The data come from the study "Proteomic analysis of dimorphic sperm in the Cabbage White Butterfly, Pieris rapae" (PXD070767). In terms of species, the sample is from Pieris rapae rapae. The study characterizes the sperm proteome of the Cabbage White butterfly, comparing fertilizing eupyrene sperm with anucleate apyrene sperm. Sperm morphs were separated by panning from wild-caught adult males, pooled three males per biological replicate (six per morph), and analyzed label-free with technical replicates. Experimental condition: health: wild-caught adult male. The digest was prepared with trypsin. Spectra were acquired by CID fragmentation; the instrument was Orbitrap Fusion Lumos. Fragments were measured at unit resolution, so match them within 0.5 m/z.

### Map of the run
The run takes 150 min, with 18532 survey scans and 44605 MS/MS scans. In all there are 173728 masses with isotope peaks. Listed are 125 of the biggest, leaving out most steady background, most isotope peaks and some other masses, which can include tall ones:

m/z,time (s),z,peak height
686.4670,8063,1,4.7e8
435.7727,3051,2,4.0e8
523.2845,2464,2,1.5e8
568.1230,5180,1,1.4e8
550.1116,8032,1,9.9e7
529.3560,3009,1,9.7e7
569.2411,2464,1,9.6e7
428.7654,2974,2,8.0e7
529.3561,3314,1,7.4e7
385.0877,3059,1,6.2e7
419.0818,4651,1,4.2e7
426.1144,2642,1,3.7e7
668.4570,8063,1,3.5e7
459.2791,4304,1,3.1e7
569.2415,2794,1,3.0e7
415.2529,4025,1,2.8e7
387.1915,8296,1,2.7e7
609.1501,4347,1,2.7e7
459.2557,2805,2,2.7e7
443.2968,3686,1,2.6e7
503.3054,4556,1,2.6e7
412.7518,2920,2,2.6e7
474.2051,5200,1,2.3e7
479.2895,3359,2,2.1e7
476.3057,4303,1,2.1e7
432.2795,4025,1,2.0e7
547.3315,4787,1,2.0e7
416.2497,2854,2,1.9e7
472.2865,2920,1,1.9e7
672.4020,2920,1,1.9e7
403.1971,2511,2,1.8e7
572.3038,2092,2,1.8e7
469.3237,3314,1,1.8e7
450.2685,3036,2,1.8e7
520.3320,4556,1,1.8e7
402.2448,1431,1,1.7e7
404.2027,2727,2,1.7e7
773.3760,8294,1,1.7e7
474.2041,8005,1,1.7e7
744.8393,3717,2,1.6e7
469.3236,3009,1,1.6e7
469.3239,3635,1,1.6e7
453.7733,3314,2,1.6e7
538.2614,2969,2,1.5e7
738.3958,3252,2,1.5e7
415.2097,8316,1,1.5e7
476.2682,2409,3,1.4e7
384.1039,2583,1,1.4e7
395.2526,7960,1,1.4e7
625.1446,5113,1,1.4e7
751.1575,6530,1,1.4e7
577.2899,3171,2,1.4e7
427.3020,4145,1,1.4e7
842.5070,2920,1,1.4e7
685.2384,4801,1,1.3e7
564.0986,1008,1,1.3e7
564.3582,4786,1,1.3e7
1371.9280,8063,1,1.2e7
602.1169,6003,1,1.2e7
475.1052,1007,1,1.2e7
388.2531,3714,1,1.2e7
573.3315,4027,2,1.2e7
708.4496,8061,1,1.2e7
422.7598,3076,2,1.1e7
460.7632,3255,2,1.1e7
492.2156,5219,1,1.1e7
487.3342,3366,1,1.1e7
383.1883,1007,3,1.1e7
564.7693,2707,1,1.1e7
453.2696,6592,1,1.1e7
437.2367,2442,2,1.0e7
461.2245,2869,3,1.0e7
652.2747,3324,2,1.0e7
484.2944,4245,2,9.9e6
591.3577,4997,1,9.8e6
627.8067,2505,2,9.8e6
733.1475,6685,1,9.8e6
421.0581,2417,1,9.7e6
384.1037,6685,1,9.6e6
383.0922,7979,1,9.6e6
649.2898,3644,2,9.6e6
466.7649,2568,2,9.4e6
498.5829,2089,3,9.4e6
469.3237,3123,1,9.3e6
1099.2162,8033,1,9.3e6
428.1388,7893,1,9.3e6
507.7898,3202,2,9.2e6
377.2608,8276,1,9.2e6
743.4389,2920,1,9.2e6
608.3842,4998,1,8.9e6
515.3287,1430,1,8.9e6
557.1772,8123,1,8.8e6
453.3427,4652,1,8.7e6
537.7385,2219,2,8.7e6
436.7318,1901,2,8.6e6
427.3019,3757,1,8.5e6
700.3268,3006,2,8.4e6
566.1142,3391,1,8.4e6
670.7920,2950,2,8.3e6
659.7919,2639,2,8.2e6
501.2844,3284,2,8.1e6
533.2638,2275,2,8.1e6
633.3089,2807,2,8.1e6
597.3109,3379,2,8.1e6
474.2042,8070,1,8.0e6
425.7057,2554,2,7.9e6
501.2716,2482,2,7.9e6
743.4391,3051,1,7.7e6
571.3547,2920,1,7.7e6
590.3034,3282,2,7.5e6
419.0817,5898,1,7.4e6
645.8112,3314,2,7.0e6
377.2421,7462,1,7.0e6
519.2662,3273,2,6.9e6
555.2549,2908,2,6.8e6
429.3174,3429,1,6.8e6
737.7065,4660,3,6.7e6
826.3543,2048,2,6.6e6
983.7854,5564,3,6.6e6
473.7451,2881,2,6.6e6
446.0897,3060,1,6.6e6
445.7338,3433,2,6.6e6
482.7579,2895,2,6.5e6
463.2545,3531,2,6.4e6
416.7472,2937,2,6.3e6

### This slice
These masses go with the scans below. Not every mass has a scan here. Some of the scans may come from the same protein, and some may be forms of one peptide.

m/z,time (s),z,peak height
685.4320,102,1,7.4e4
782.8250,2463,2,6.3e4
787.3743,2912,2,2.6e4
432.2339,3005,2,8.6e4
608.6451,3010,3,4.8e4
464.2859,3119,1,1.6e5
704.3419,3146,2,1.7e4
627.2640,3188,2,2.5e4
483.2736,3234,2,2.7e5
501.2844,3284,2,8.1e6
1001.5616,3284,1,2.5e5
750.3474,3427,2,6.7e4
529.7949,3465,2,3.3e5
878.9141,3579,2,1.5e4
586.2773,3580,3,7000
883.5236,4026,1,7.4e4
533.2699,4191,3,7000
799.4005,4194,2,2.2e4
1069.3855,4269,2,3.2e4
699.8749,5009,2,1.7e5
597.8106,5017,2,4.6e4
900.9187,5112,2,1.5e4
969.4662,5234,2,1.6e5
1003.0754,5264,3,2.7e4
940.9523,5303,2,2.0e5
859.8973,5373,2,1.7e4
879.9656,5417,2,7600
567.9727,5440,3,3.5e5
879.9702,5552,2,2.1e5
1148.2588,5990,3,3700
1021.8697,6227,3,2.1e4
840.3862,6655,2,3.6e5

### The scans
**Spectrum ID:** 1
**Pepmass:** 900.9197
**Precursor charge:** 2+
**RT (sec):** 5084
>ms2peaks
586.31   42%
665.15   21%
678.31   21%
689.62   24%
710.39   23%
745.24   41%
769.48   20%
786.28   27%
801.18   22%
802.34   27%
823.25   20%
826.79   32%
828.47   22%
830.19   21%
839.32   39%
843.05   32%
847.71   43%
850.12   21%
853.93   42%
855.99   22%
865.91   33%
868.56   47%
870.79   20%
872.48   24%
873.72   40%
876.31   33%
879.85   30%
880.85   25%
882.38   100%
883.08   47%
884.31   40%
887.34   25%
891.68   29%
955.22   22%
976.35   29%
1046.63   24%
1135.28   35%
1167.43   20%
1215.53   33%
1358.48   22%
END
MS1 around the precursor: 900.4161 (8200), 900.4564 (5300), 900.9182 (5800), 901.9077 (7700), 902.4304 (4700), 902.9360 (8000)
Rank 1: DNLVSDTMVC(cam)AYNIGK isolated at M+1 [35%]
Annotation:
y6+ 665.15
y12+ 1358.48
y15++ 843.05
b7+ 745.24
b8+ 876.31
b10+ 1135.28
prec-H2O++ 891.68

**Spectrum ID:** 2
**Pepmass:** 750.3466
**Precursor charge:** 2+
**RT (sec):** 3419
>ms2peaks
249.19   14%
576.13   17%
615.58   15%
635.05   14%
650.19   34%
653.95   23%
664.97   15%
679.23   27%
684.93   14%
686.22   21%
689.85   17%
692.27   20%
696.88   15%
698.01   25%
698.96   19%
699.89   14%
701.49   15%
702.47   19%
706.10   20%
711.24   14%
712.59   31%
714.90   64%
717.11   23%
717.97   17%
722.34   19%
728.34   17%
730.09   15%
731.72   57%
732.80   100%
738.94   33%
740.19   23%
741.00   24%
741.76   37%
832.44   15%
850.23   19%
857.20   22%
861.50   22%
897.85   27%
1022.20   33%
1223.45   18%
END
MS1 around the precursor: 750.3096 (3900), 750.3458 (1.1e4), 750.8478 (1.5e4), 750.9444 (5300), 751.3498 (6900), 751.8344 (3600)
Rank 1: LYSEDELPQDYK [60%]
Annotation:
y5+ 650.19
y10+ 1223.45
b7+ 850.23
a2+ 249.19

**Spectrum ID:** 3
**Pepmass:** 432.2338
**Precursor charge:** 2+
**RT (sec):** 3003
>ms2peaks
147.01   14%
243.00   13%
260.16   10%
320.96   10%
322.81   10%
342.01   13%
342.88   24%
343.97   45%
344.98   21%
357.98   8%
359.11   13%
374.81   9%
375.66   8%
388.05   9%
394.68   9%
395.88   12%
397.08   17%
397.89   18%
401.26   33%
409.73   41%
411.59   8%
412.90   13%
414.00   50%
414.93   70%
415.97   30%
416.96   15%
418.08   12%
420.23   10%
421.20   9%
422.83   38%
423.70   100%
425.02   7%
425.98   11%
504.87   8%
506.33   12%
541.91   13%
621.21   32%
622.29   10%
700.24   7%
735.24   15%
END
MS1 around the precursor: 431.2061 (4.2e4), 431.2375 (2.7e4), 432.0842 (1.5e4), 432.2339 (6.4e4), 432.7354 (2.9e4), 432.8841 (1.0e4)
Rank 1: (cam)-ANDFVLK [65%]
Annotation:
y1+ 147.01
y2+ 260.16
y3+ 359.11
y4+ 506.33
y5+ 621.21
y6+ 735.24
b2+ 243.00
b3+ 357.98
b6-NH3+ 700.24
prec-H2O++ 422.83
y5+ iso1 622.29

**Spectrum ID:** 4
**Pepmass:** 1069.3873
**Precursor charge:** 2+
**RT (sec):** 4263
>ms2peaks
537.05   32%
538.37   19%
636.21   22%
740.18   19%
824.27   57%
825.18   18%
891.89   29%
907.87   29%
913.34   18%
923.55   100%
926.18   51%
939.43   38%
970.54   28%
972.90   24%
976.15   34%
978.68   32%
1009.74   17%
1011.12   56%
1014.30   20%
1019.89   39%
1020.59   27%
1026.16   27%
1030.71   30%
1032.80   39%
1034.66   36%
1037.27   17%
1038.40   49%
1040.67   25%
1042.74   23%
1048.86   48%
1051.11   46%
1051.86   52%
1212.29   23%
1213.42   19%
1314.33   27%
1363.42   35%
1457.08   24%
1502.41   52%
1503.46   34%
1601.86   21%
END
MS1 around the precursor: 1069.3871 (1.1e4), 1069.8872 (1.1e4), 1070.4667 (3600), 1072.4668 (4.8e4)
Rank 1: DYEEVGMDSGEGEGEGGEEY [90%]
Annotation:
y7+ 740.18
y9+ 926.18
y13+ 1314.33
y15+ 1502.41
b4+ 537.05
b5+ 636.21
b7+ 824.27
b9+ 1026.16
b11+ 1212.29
y10-H2O+ 1037.27
b7+ iso1 825.18
b11+ iso1 1213.42
y15+ iso1 1503.46

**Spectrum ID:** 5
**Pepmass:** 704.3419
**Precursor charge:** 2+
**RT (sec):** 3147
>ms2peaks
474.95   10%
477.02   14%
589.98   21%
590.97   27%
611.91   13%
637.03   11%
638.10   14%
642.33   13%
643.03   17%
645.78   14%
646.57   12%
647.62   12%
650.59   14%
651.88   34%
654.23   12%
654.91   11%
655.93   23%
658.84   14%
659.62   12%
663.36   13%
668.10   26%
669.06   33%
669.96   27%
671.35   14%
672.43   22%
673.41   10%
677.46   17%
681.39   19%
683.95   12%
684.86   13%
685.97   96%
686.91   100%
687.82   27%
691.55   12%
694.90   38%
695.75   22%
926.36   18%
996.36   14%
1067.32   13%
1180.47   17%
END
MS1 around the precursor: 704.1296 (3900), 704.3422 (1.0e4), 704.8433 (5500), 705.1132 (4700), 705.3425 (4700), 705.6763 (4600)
Rank 1: (cam)-GILAADESTGTMGK [35%]
Annotation:
y7+ 681.39
y10+ 996.36
y11+ 1067.32
y12+ 1180.47
y12++ 590.97
prec-H2O++ 694.90

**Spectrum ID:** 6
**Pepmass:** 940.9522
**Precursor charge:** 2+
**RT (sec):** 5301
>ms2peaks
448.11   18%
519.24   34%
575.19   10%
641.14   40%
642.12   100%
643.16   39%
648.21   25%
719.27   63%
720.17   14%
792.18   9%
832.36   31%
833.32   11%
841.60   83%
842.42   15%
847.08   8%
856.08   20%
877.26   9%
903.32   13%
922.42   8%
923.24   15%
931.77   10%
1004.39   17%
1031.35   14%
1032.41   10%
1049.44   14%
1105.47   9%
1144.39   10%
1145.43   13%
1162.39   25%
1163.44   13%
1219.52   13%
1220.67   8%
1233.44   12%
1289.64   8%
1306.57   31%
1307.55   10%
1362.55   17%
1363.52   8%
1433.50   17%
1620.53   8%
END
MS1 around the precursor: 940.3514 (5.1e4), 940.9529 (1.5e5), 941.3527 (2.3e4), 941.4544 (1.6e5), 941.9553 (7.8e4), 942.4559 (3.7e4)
Rank 1: AVC(cam)MLSNTTAIAEAWSR [99%]
Annotation:
y3+ 448.11
y4+ 519.24
y5+ 648.21
y6+ 719.27
y7+ 832.36
y8+ 903.32
y9+ 1004.39
y10+ 1105.47
y11+ 1219.52
y12+ 1306.57
y15++ 856.08
b5+ 575.19
b8+ 877.26
b10+ 1049.44
b11+ 1162.39
b12+ 1233.44
b13+ 1362.55
b14+ 1433.50
y12-NH3+ 1289.64
b10-H2O+ 1031.35
b11-H2O+ 1144.39
b11-NH3+ 1145.43
prec-H2O++ 931.77
y6+ iso1 720.17
y7+ iso1 833.32
b10-H2O+ iso1 1032.41
b11+ iso1 1163.44
y11+ iso1 1220.67
y12+ iso1 1307.55
b13+ iso1 1363.52

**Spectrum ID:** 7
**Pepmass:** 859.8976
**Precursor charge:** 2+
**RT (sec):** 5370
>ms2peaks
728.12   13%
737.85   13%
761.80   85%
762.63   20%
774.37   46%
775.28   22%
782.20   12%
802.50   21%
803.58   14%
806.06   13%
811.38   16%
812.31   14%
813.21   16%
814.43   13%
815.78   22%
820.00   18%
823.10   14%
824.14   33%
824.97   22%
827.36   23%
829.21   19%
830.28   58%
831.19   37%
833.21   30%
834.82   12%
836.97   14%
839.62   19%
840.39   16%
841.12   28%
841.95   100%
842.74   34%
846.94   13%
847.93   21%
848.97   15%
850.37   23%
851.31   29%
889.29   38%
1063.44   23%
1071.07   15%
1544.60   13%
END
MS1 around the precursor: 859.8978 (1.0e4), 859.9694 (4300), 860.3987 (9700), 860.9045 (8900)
Rank 1: (ac)-SASLDSNLDPMEEIR [60%]
Annotation:
y6+ 774.37
y7+ 889.29
b8+ 830.28
b14+ 1544.60
b8-NH3+ 813.21
y6+ iso1 775.28
b8+ iso1 831.19

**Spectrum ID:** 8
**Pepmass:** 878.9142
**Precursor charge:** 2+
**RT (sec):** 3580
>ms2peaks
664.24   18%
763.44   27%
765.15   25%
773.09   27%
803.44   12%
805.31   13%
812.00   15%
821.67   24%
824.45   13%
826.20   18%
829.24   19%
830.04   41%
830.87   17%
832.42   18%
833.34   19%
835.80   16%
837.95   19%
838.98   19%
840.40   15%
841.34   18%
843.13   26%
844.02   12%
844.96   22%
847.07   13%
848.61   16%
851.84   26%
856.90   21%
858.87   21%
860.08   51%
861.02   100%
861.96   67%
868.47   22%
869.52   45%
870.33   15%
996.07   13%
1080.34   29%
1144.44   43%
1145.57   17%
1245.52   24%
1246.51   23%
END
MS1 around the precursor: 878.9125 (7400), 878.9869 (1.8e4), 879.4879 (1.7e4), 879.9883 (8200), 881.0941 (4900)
Rank 1: ETSFLVDEATTSSQNK [90%]
Annotation:
y6+ 664.24
y7+ 765.15
y10+ 1080.34
prec-H2O++ 869.52

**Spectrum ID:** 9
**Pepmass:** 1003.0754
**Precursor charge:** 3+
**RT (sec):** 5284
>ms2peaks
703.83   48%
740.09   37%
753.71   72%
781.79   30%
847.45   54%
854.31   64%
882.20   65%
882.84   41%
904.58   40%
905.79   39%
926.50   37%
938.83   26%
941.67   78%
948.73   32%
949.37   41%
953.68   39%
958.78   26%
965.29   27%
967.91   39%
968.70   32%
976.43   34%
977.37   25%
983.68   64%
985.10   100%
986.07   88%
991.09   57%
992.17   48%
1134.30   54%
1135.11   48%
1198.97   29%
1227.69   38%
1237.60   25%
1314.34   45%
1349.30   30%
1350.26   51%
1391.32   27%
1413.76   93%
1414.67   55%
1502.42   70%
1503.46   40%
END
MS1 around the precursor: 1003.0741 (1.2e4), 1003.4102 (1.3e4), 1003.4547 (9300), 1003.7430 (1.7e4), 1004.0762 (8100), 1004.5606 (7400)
Against scan 4, the neutral mass is about 869.44 Da heavier. Recurring here: that scan's y7+, y13+ and y15+.
Rank 1: EDLAALEKDYEEVGMDSGEGEGEGGEEY [90%]
Annotation:
y7+ 740.09
y13+ 1314.34
y15+ 1502.42
b12++ 703.83
b14++ 781.79
b15++ 847.45
b17++ 948.73
b21++ 1134.30
b23++ 1227.69
b26++ 1349.30
b27++ 1413.76
y15+ iso1 1503.46

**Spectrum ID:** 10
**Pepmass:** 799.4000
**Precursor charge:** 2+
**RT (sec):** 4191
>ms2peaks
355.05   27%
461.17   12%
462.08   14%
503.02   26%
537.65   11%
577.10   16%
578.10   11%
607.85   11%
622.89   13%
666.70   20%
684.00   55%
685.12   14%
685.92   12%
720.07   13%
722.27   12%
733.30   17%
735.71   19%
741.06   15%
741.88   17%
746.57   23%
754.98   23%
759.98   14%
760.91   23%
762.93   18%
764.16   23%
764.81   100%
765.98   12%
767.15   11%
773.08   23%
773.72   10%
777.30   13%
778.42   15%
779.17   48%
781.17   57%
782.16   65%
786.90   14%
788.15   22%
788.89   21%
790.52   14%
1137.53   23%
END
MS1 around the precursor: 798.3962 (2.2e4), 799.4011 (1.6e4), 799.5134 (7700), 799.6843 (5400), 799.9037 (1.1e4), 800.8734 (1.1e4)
Rank 1: DLQYSQAAFISQAR [90%]
Annotation:
y4+ 461.17
y13++ 741.88
b10+ 1137.53
prec-H2O++ 790.52

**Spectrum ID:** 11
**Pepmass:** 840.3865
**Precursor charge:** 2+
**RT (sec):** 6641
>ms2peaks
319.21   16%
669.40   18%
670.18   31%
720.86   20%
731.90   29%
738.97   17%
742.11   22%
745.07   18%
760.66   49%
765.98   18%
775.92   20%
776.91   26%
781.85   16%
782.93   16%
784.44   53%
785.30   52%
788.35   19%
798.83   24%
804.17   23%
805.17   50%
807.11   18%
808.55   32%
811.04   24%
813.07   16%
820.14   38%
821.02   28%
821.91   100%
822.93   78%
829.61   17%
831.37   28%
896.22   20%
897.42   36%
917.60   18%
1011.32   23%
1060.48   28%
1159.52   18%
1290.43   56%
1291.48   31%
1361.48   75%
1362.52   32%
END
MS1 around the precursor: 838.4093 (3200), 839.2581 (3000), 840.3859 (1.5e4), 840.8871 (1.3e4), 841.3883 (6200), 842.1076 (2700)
Rank 1: NGFADDYIDFFSLR [90%]
Annotation:
y5+ 669.40
y6+ 784.44
y7+ 897.42
y8+ 1060.48
y10+ 1290.43
y11+ 1361.48
b3+ 319.21
b8+ 896.22
b9+ 1011.32
prec-H2O++ 831.37
y10+ iso1 1291.48
y11+ iso1 1362.52

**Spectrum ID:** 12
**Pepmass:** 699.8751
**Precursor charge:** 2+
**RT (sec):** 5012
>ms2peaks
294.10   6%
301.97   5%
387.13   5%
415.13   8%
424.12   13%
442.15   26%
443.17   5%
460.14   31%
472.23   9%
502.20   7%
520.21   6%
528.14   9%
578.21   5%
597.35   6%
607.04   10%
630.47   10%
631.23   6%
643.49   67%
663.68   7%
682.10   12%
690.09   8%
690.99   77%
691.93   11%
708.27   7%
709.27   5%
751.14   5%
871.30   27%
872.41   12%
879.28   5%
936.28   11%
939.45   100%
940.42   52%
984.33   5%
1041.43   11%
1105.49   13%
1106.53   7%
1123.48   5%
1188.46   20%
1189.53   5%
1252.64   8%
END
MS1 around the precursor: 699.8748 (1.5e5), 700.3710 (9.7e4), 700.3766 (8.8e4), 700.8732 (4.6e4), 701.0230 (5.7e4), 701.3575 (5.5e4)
Rank 1: ADDGTPLVQLLEK [99%]
Annotation:
y4+ 502.20
y5+ 630.47
y8+ 939.45
y11++ 607.04
b3+ 301.97
b5+ 460.14
b11+ 1123.48
b12+ 1252.64
b5-H2O+ 442.15
b9-H2O+ 879.28
b11-H2O+ 1105.49
prec-H2O++ 690.99
b5-H2O+ iso1 443.17
y8+ iso1 940.42

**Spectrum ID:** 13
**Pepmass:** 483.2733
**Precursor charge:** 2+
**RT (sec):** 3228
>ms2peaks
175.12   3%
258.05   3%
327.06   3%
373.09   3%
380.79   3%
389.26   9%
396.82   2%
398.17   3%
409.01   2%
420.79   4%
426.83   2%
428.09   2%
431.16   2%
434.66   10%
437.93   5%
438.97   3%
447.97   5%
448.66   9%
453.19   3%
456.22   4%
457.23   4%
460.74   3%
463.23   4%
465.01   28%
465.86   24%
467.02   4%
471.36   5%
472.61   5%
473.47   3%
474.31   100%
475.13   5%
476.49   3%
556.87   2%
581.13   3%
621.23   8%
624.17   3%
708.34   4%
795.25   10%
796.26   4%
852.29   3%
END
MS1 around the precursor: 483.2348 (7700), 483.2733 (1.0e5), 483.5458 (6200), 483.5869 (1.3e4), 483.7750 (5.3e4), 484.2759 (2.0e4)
Rank 1: LGSSFTVVR [99%]
Annotation:
y1+ 175.12
y3+ 373.09
y5+ 621.23
y6+ 708.34
y7+ 795.25
y7++ 398.17
y8+ 852.29
y8++ 426.83
b3+ 258.05
y4-H2O+ 456.22
y4-NH3+ 457.23
y7-H2O++ 389.26
b4-H2O+ 327.06
y7+ iso1 796.26

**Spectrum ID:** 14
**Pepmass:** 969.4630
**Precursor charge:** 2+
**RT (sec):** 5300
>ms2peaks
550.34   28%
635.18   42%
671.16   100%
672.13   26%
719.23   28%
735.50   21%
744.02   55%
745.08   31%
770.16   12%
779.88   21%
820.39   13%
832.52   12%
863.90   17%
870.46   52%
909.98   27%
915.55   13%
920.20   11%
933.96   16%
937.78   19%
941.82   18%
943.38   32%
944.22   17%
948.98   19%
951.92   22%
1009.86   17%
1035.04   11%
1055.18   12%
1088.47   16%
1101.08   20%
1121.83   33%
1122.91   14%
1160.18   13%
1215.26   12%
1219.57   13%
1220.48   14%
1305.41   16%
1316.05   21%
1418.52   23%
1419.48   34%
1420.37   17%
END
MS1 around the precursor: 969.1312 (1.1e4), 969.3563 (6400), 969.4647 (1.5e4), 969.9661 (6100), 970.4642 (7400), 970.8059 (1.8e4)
Rank 1: (cam)-AVC(cam)MLSNTTAIAEAWSR [35%]
Annotation:
y7+ 832.52
y6+ or b6+ 719.23
b10-H2O+ or y10-NH3+ 1088.47
y11+ or b11+ 1219.57
y13+ or b13+ 1419.48

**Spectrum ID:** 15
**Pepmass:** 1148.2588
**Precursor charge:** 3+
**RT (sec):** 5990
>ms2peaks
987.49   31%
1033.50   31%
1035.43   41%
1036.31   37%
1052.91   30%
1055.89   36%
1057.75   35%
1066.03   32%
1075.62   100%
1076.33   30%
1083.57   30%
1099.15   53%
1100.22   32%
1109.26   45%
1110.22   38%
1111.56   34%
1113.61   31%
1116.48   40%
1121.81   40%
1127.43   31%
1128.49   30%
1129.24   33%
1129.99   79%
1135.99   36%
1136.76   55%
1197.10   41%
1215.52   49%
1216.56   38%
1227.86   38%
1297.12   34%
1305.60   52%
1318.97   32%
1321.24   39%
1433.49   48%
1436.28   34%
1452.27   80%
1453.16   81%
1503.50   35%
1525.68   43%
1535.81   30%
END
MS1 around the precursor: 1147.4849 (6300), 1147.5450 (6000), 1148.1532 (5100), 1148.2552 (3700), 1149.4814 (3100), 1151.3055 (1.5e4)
Rank 1: TVPAAVPGITFLSGGQSEEEASVNLNAINTVDLK isolated at M+1 [15%]; else TVPAAVPGITFLSGGQSEEEASVN(deam)LNAINTVDLK [15%]
Annotation (best match):
y9+ 987.49
y20++ 1066.03
y25++ 1318.97
y28++ 1452.27

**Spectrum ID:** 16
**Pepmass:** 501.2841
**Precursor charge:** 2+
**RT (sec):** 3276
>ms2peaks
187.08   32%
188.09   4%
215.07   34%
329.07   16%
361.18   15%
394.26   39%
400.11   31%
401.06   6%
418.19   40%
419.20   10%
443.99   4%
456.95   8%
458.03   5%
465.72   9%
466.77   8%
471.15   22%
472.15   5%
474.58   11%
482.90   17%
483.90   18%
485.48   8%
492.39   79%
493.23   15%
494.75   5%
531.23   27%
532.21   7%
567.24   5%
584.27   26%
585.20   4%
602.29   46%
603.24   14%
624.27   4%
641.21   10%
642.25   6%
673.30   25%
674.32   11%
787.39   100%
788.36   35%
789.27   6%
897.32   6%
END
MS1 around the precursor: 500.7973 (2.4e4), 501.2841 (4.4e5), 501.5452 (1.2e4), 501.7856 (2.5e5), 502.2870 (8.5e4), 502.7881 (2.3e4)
Rank 1: DVNAAIGTIK [99%]
Annotation:
y3+ 361.18
y4+ 418.19
y5+ 531.23
y6+ 602.29
y7+ 673.30
y8+ 787.39
y8++ 394.26
y9++ 443.99
b2+ 215.07
b3+ 329.07
b4+ 400.11
b5+ 471.15
b6+ 584.27
b7+ 641.21
b6-NH3+ 567.24
b7-NH3+ 624.27
a2+ 187.08
prec-H2O++ 492.39
b4+ iso1 401.06
y4+ iso1 419.20
b5+ iso1 472.15
y5+ iso1 532.21
y6+ iso1 603.24
y7+ iso1 674.32
y8+ iso1 788.36

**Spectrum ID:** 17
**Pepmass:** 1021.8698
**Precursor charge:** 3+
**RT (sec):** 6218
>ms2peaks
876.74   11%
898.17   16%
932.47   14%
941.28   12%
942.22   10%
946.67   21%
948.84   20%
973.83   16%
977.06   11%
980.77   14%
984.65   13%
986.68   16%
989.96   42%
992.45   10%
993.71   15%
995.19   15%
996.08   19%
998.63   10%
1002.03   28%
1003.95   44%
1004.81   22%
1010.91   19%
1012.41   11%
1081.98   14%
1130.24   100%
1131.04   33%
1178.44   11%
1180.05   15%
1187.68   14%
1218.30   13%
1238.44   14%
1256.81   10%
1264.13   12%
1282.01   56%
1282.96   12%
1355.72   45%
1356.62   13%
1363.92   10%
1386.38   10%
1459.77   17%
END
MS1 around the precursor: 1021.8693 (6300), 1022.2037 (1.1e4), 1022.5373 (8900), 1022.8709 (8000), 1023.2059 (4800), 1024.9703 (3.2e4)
Rank 1: QLLFSTDPALSENISGVILFHETLYQK [90%]
Annotation:
y9+ 1178.44
y17++ 989.96
y19++ 1081.98
y20++ 1130.24
y21++ 1187.68
y22++ 1238.44
y23++ 1282.01
b25-H2O++ 1386.38

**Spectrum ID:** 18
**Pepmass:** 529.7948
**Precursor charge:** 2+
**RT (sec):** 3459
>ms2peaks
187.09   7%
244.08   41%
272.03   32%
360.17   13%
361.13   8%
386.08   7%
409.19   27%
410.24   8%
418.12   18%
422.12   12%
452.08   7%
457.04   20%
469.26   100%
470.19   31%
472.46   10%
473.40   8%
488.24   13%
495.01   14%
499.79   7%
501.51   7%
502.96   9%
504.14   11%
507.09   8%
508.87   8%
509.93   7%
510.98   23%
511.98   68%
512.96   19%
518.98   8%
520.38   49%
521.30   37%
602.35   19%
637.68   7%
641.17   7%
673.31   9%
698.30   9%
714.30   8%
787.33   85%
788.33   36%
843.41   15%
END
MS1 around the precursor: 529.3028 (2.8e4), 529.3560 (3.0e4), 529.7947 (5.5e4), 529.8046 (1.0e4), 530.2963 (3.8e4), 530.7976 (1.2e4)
Rank 1: (cam)-DVNAAIGTIK [40%]
Annotation:
y3+ 361.13
y4+ 418.12
y6+ 602.35
y7+ 673.31
y8+ 787.33
b2+ 272.03
b3+ 386.08
b4+ 457.04
b6+ 641.17
b7+ 698.30
a2+ 244.08
prec-H2O++ 520.38
y8+ iso1 788.33

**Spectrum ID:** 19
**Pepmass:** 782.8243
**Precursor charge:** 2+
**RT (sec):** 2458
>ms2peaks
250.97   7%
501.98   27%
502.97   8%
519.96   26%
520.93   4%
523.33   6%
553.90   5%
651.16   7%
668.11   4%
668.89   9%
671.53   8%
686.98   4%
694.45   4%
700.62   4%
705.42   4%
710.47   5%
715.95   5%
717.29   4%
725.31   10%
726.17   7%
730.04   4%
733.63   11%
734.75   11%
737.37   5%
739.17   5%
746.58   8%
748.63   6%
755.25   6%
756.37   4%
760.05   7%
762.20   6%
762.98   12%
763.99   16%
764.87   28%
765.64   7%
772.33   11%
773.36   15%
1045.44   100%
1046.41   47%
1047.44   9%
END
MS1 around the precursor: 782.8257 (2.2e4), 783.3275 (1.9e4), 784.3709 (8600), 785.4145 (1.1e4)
Rank 1: unassigned

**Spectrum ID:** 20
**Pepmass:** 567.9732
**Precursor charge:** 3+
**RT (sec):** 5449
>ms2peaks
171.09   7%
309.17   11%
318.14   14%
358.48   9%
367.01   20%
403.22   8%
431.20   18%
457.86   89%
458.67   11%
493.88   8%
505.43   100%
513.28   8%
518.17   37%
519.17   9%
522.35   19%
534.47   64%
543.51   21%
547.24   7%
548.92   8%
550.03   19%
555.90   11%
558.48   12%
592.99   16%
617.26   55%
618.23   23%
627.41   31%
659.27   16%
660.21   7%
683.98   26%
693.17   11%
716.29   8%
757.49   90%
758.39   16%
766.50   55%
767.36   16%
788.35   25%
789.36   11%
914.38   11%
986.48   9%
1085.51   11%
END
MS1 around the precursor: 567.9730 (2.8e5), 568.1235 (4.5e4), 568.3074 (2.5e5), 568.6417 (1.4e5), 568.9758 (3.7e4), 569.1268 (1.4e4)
Rank 1: AVFIDLEPTVVDEVR [99%]
Annotation:
y4+ 518.17
y5+ 617.26
y5++ 309.17
y6+ 716.29
y8+ 914.38
y8++ 457.86
y9++ 522.35
y12++ 693.17
y13++ 766.50
b2+ 171.09
b3+ 318.14
b4+ 431.20
b6+ 659.27
b7+ 788.35
b9+ 986.48
b9++ 493.88
b10+ 1085.51
b10++ 543.51
b11++ 592.99
y9-H2O++ 513.28
y11-H2O++ 627.41
y12-H2O++ 683.98
y13-H2O++ 757.49
b10-H2O++ 534.47
y4+ iso1 519.17
y5+ iso1 618.23
b6+ iso1 660.21
b7+ iso1 789.36

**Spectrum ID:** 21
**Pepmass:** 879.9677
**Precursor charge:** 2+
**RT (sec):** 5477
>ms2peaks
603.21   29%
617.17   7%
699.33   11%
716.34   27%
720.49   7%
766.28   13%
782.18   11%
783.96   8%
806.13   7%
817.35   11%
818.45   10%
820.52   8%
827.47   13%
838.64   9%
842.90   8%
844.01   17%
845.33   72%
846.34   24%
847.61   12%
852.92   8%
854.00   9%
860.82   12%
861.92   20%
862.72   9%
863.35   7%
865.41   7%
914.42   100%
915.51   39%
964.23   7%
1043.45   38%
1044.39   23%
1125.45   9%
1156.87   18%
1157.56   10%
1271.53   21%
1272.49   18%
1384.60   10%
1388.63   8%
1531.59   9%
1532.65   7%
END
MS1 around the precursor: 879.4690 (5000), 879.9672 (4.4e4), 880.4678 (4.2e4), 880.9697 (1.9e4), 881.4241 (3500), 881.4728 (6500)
Against scan 20, this peptide measures about 57.02 Da heavier. Recurring here: that scan's y5+, y8+ and y13++. Shifted by that mass: that scan's b7+ to 845.33.
Rank 1: (cam)-AVFIDLEPTVVDEVR [65%]
Annotation:
y5+ 617.17
y7+ 817.35
y8+ 914.42
y9+ 1043.45
y11+ 1271.53
y12+ 1384.60
y13+ 1531.59
y13++ 766.28
b5+ 603.21
b7+ 845.33
y6-NH3+ or b6-NH3+ 699.33
y6+ or b6+ 716.34
b7+ iso1 846.34
y8+ iso1 915.51
y9+ iso1 1044.39
y11+ iso1 1272.49
y13+ iso1 1532.65

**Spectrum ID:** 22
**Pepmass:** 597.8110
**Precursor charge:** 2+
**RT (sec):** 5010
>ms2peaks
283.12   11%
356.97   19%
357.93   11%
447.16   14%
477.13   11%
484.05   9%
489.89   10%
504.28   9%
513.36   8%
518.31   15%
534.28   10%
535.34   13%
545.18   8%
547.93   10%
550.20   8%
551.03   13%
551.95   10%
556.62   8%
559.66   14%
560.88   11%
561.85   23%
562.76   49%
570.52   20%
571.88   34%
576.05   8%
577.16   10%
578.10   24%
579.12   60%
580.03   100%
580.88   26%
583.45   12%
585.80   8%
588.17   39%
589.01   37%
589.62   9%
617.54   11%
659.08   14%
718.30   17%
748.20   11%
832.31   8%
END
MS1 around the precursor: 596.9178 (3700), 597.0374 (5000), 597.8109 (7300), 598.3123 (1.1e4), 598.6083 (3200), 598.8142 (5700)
Rank 1: DTFLTVAGWGK [99%]
Annotation:
y4+ 447.16
y5+ 518.31
y7+ 718.30
y9++ 489.89
b4+ 477.13
b5+ 578.10
b7+ 748.20
a5+ 550.20

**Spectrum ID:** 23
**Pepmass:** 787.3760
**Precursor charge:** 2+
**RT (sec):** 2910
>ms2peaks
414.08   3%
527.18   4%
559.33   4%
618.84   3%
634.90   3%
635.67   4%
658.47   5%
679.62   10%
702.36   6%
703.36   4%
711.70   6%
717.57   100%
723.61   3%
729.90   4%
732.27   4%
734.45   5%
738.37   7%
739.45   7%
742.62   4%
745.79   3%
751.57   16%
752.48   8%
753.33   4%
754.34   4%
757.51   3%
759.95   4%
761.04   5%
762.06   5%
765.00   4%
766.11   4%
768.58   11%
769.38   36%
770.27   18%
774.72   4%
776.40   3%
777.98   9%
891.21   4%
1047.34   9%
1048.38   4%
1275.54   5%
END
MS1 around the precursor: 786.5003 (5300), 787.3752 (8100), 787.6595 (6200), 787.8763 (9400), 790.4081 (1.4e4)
Rank 1: (cam)-LQDIGVENTEENR [40%]
Annotation:
y7+ 891.21
y9+ 1047.34
y11+ 1275.54
y12++ 702.36
b3+ 414.08
b4+ 527.18
prec-H2O++ 777.98
y9+ iso1 1048.38

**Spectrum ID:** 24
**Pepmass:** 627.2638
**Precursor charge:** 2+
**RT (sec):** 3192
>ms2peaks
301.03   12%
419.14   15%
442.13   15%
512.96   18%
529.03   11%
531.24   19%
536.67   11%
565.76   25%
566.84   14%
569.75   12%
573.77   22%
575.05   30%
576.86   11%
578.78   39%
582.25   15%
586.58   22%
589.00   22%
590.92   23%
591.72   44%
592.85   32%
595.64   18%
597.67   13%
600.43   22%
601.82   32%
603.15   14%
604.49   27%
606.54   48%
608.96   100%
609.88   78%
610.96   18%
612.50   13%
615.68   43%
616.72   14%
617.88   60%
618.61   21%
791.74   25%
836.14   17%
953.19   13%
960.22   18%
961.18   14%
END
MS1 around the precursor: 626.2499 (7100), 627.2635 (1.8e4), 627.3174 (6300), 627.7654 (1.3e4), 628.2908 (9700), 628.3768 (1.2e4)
Rank 1: HYWDENDFK [90%]
Annotation:
y7+ 953.19
b2+ 301.03
b7+ 960.22
prec-H2O++ 617.88
b7+ iso1 961.18

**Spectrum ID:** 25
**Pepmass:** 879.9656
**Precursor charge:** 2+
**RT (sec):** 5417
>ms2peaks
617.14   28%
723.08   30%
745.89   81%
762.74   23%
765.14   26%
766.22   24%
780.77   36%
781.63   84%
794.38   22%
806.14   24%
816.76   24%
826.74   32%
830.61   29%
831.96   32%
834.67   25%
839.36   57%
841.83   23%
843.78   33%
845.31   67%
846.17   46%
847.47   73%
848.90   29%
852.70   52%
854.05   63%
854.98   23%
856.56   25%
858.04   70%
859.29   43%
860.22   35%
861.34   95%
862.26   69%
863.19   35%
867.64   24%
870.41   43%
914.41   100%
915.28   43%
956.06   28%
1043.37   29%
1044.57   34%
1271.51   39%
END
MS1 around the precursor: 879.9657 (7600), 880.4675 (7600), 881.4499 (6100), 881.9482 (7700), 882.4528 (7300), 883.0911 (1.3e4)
Rank 1: (cam)-AVFIDLEPTVVDEVR [35%]
Annotation:
y5+ 617.14
y8+ 914.41
y9+ 1043.37
y11+ 1271.51
b7+ 845.31
b7+ iso1 846.17
y8+ iso1 915.28

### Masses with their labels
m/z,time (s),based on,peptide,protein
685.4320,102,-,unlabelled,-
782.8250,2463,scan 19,unlabelled,-
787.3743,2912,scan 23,(cam)-LQDIGVENTEENR (only a guess),"Fructose-bisphosphate aldolase (A0A9P0TLL9), if the peptide is right"
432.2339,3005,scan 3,(cam)-ANDFVLK (uncertain),"Uncharacterized protein (A0A821WBV4), if the peptide is right"
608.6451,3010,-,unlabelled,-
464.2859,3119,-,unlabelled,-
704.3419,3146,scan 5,(cam)-GILAADESTGTMGK (only a guess),"Fructose-bisphosphate aldolase (A0A9P0TLL9), if the peptide is right"
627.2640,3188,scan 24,HYWDENDFK,Uncharacterized protein (A0A821WBV4)
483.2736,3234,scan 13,LGSSFTVVR,Serine protease like protein (A0A220K8P6)
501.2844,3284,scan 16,DVNAAIGTIK,Tubulin alpha chain (A0A9P0U120)
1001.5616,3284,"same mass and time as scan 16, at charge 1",DVNAAIGTIK,Tubulin alpha chain (A0A9P0U120)
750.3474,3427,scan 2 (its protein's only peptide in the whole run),LYSEDELPQDYK (uncertain),"CFA20 domain-containing protein (A0A9P0TCQ1), if the peptide is right (rests on one peptide)"
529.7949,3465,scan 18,(cam)-DVNAAIGTIK (only a guess),"Tubulin alpha chain (A0A9P0U120), if the peptide is right"
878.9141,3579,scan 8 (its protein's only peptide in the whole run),ETSFLVDEATTSSQNK,glutamyl aminopeptidase (A0A9P0TTZ2) (rests on one peptide)
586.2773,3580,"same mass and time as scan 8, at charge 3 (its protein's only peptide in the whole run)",ETSFLVDEATTSSQNK,glutamyl aminopeptidase (A0A9P0TTZ2) (rests on one peptide)
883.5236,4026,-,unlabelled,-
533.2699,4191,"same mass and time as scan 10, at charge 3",DLQYSQAAFISQAR,Cilia- and flagella-associated protein 157 (A0A821SBK4)
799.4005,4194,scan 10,DLQYSQAAFISQAR,Cilia- and flagella-associated protein 157 (A0A821SBK4)
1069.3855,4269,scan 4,DYEEVGMDSGEGEGEGGEEY,Tubulin alpha chain (A0A9P0U120)
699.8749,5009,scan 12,ADDGTPLVQLLEK,Fructose-bisphosphate aldolase (A0A9P0TLL9)
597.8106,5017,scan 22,DTFLTVAGWGK,Serine protease like protein (A0A220K8P6)
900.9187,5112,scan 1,DNLVSDTMVC(cam)AYNIGK isolated at M+1 (only a guess),"Serine protease like protein (A0A220K8P6), if the peptide is right"
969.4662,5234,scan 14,(cam)-AVC(cam)MLSNTTAIAEAWSR (only a guess),"Tubulin alpha chain (A0A9P0U120), if the peptide is right"
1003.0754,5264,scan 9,EDLAALEKDYEEVGMDSGEGEGEGGEEY,Tubulin alpha chain (A0A9P0U120)
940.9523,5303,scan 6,AVC(cam)MLSNTTAIAEAWSR,Tubulin alpha chain (A0A9P0U120)
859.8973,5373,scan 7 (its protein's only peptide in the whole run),(ac)-SASLDSNLDPMEEIR (uncertain),"EF-hand domain-containing protein (A0A9P0U330), if the peptide is right (rests on one peptide)"
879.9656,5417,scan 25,(cam)-AVFIDLEPTVVDEVR (only a guess),"Tubulin alpha chain (A0A9P0U120), if the peptide is right"
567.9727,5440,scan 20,AVFIDLEPTVVDEVR,Tubulin alpha chain (A0A9P0U120)
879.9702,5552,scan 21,(cam)-AVFIDLEPTVVDEVR (uncertain),"Tubulin alpha chain (A0A9P0U120), if the peptide is right"
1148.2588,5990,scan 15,TVPAAVPGITFLSGGQSEEEASVNLNAINTVDLK isolated at M+1 (only a guess),"Fructose-bisphosphate aldolase (A0A9P0TLL9), if the peptide is right"
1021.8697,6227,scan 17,QLLFSTDPALSENISGVILFHETLYQK,Fructose-bisphosphate aldolase (A0A9P0TLL9)
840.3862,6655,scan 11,NGFADDYIDFFSLR,a variant or close relative of Uncharacterized protein (A0A821WBV4)

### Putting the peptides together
- Scans 4, 6, 9, 16 and 20: 5 peptides of Tubulin alpha chain (PIBRA_LOCUS14161, A0A9P0U120, Pieris brassicae). These scans cover residues 65-79, 327-336, 374-390 and 423-450 of its 450 residues. Scans 14, 18, 21 and 25 may belong here too.
- Scans 11 and 24: 2 peptides of Uncharacterized protein (PMACD_LOCUS12909, A0A821WBV4, Pieris macdunnoughi) or of its close relatives. Scan 3 may belong here too.
- Scans 12 and 17: 2 peptides of Fructose-bisphosphate aldolase (PIBRA_LOCUS9993, A0A9P0TLL9, Pieris brassicae). These scans cover residues 82-121 of its 385 residues. Scans 5, 15 and 23 may belong here too.
- Scans 13 and 22: 2 peptides of Serine protease like protein (A0A220K8P6, Pieris rapae). These scans cover residues 134-142 and 192-202 of its 315 residues. Scan 1 may belong here too.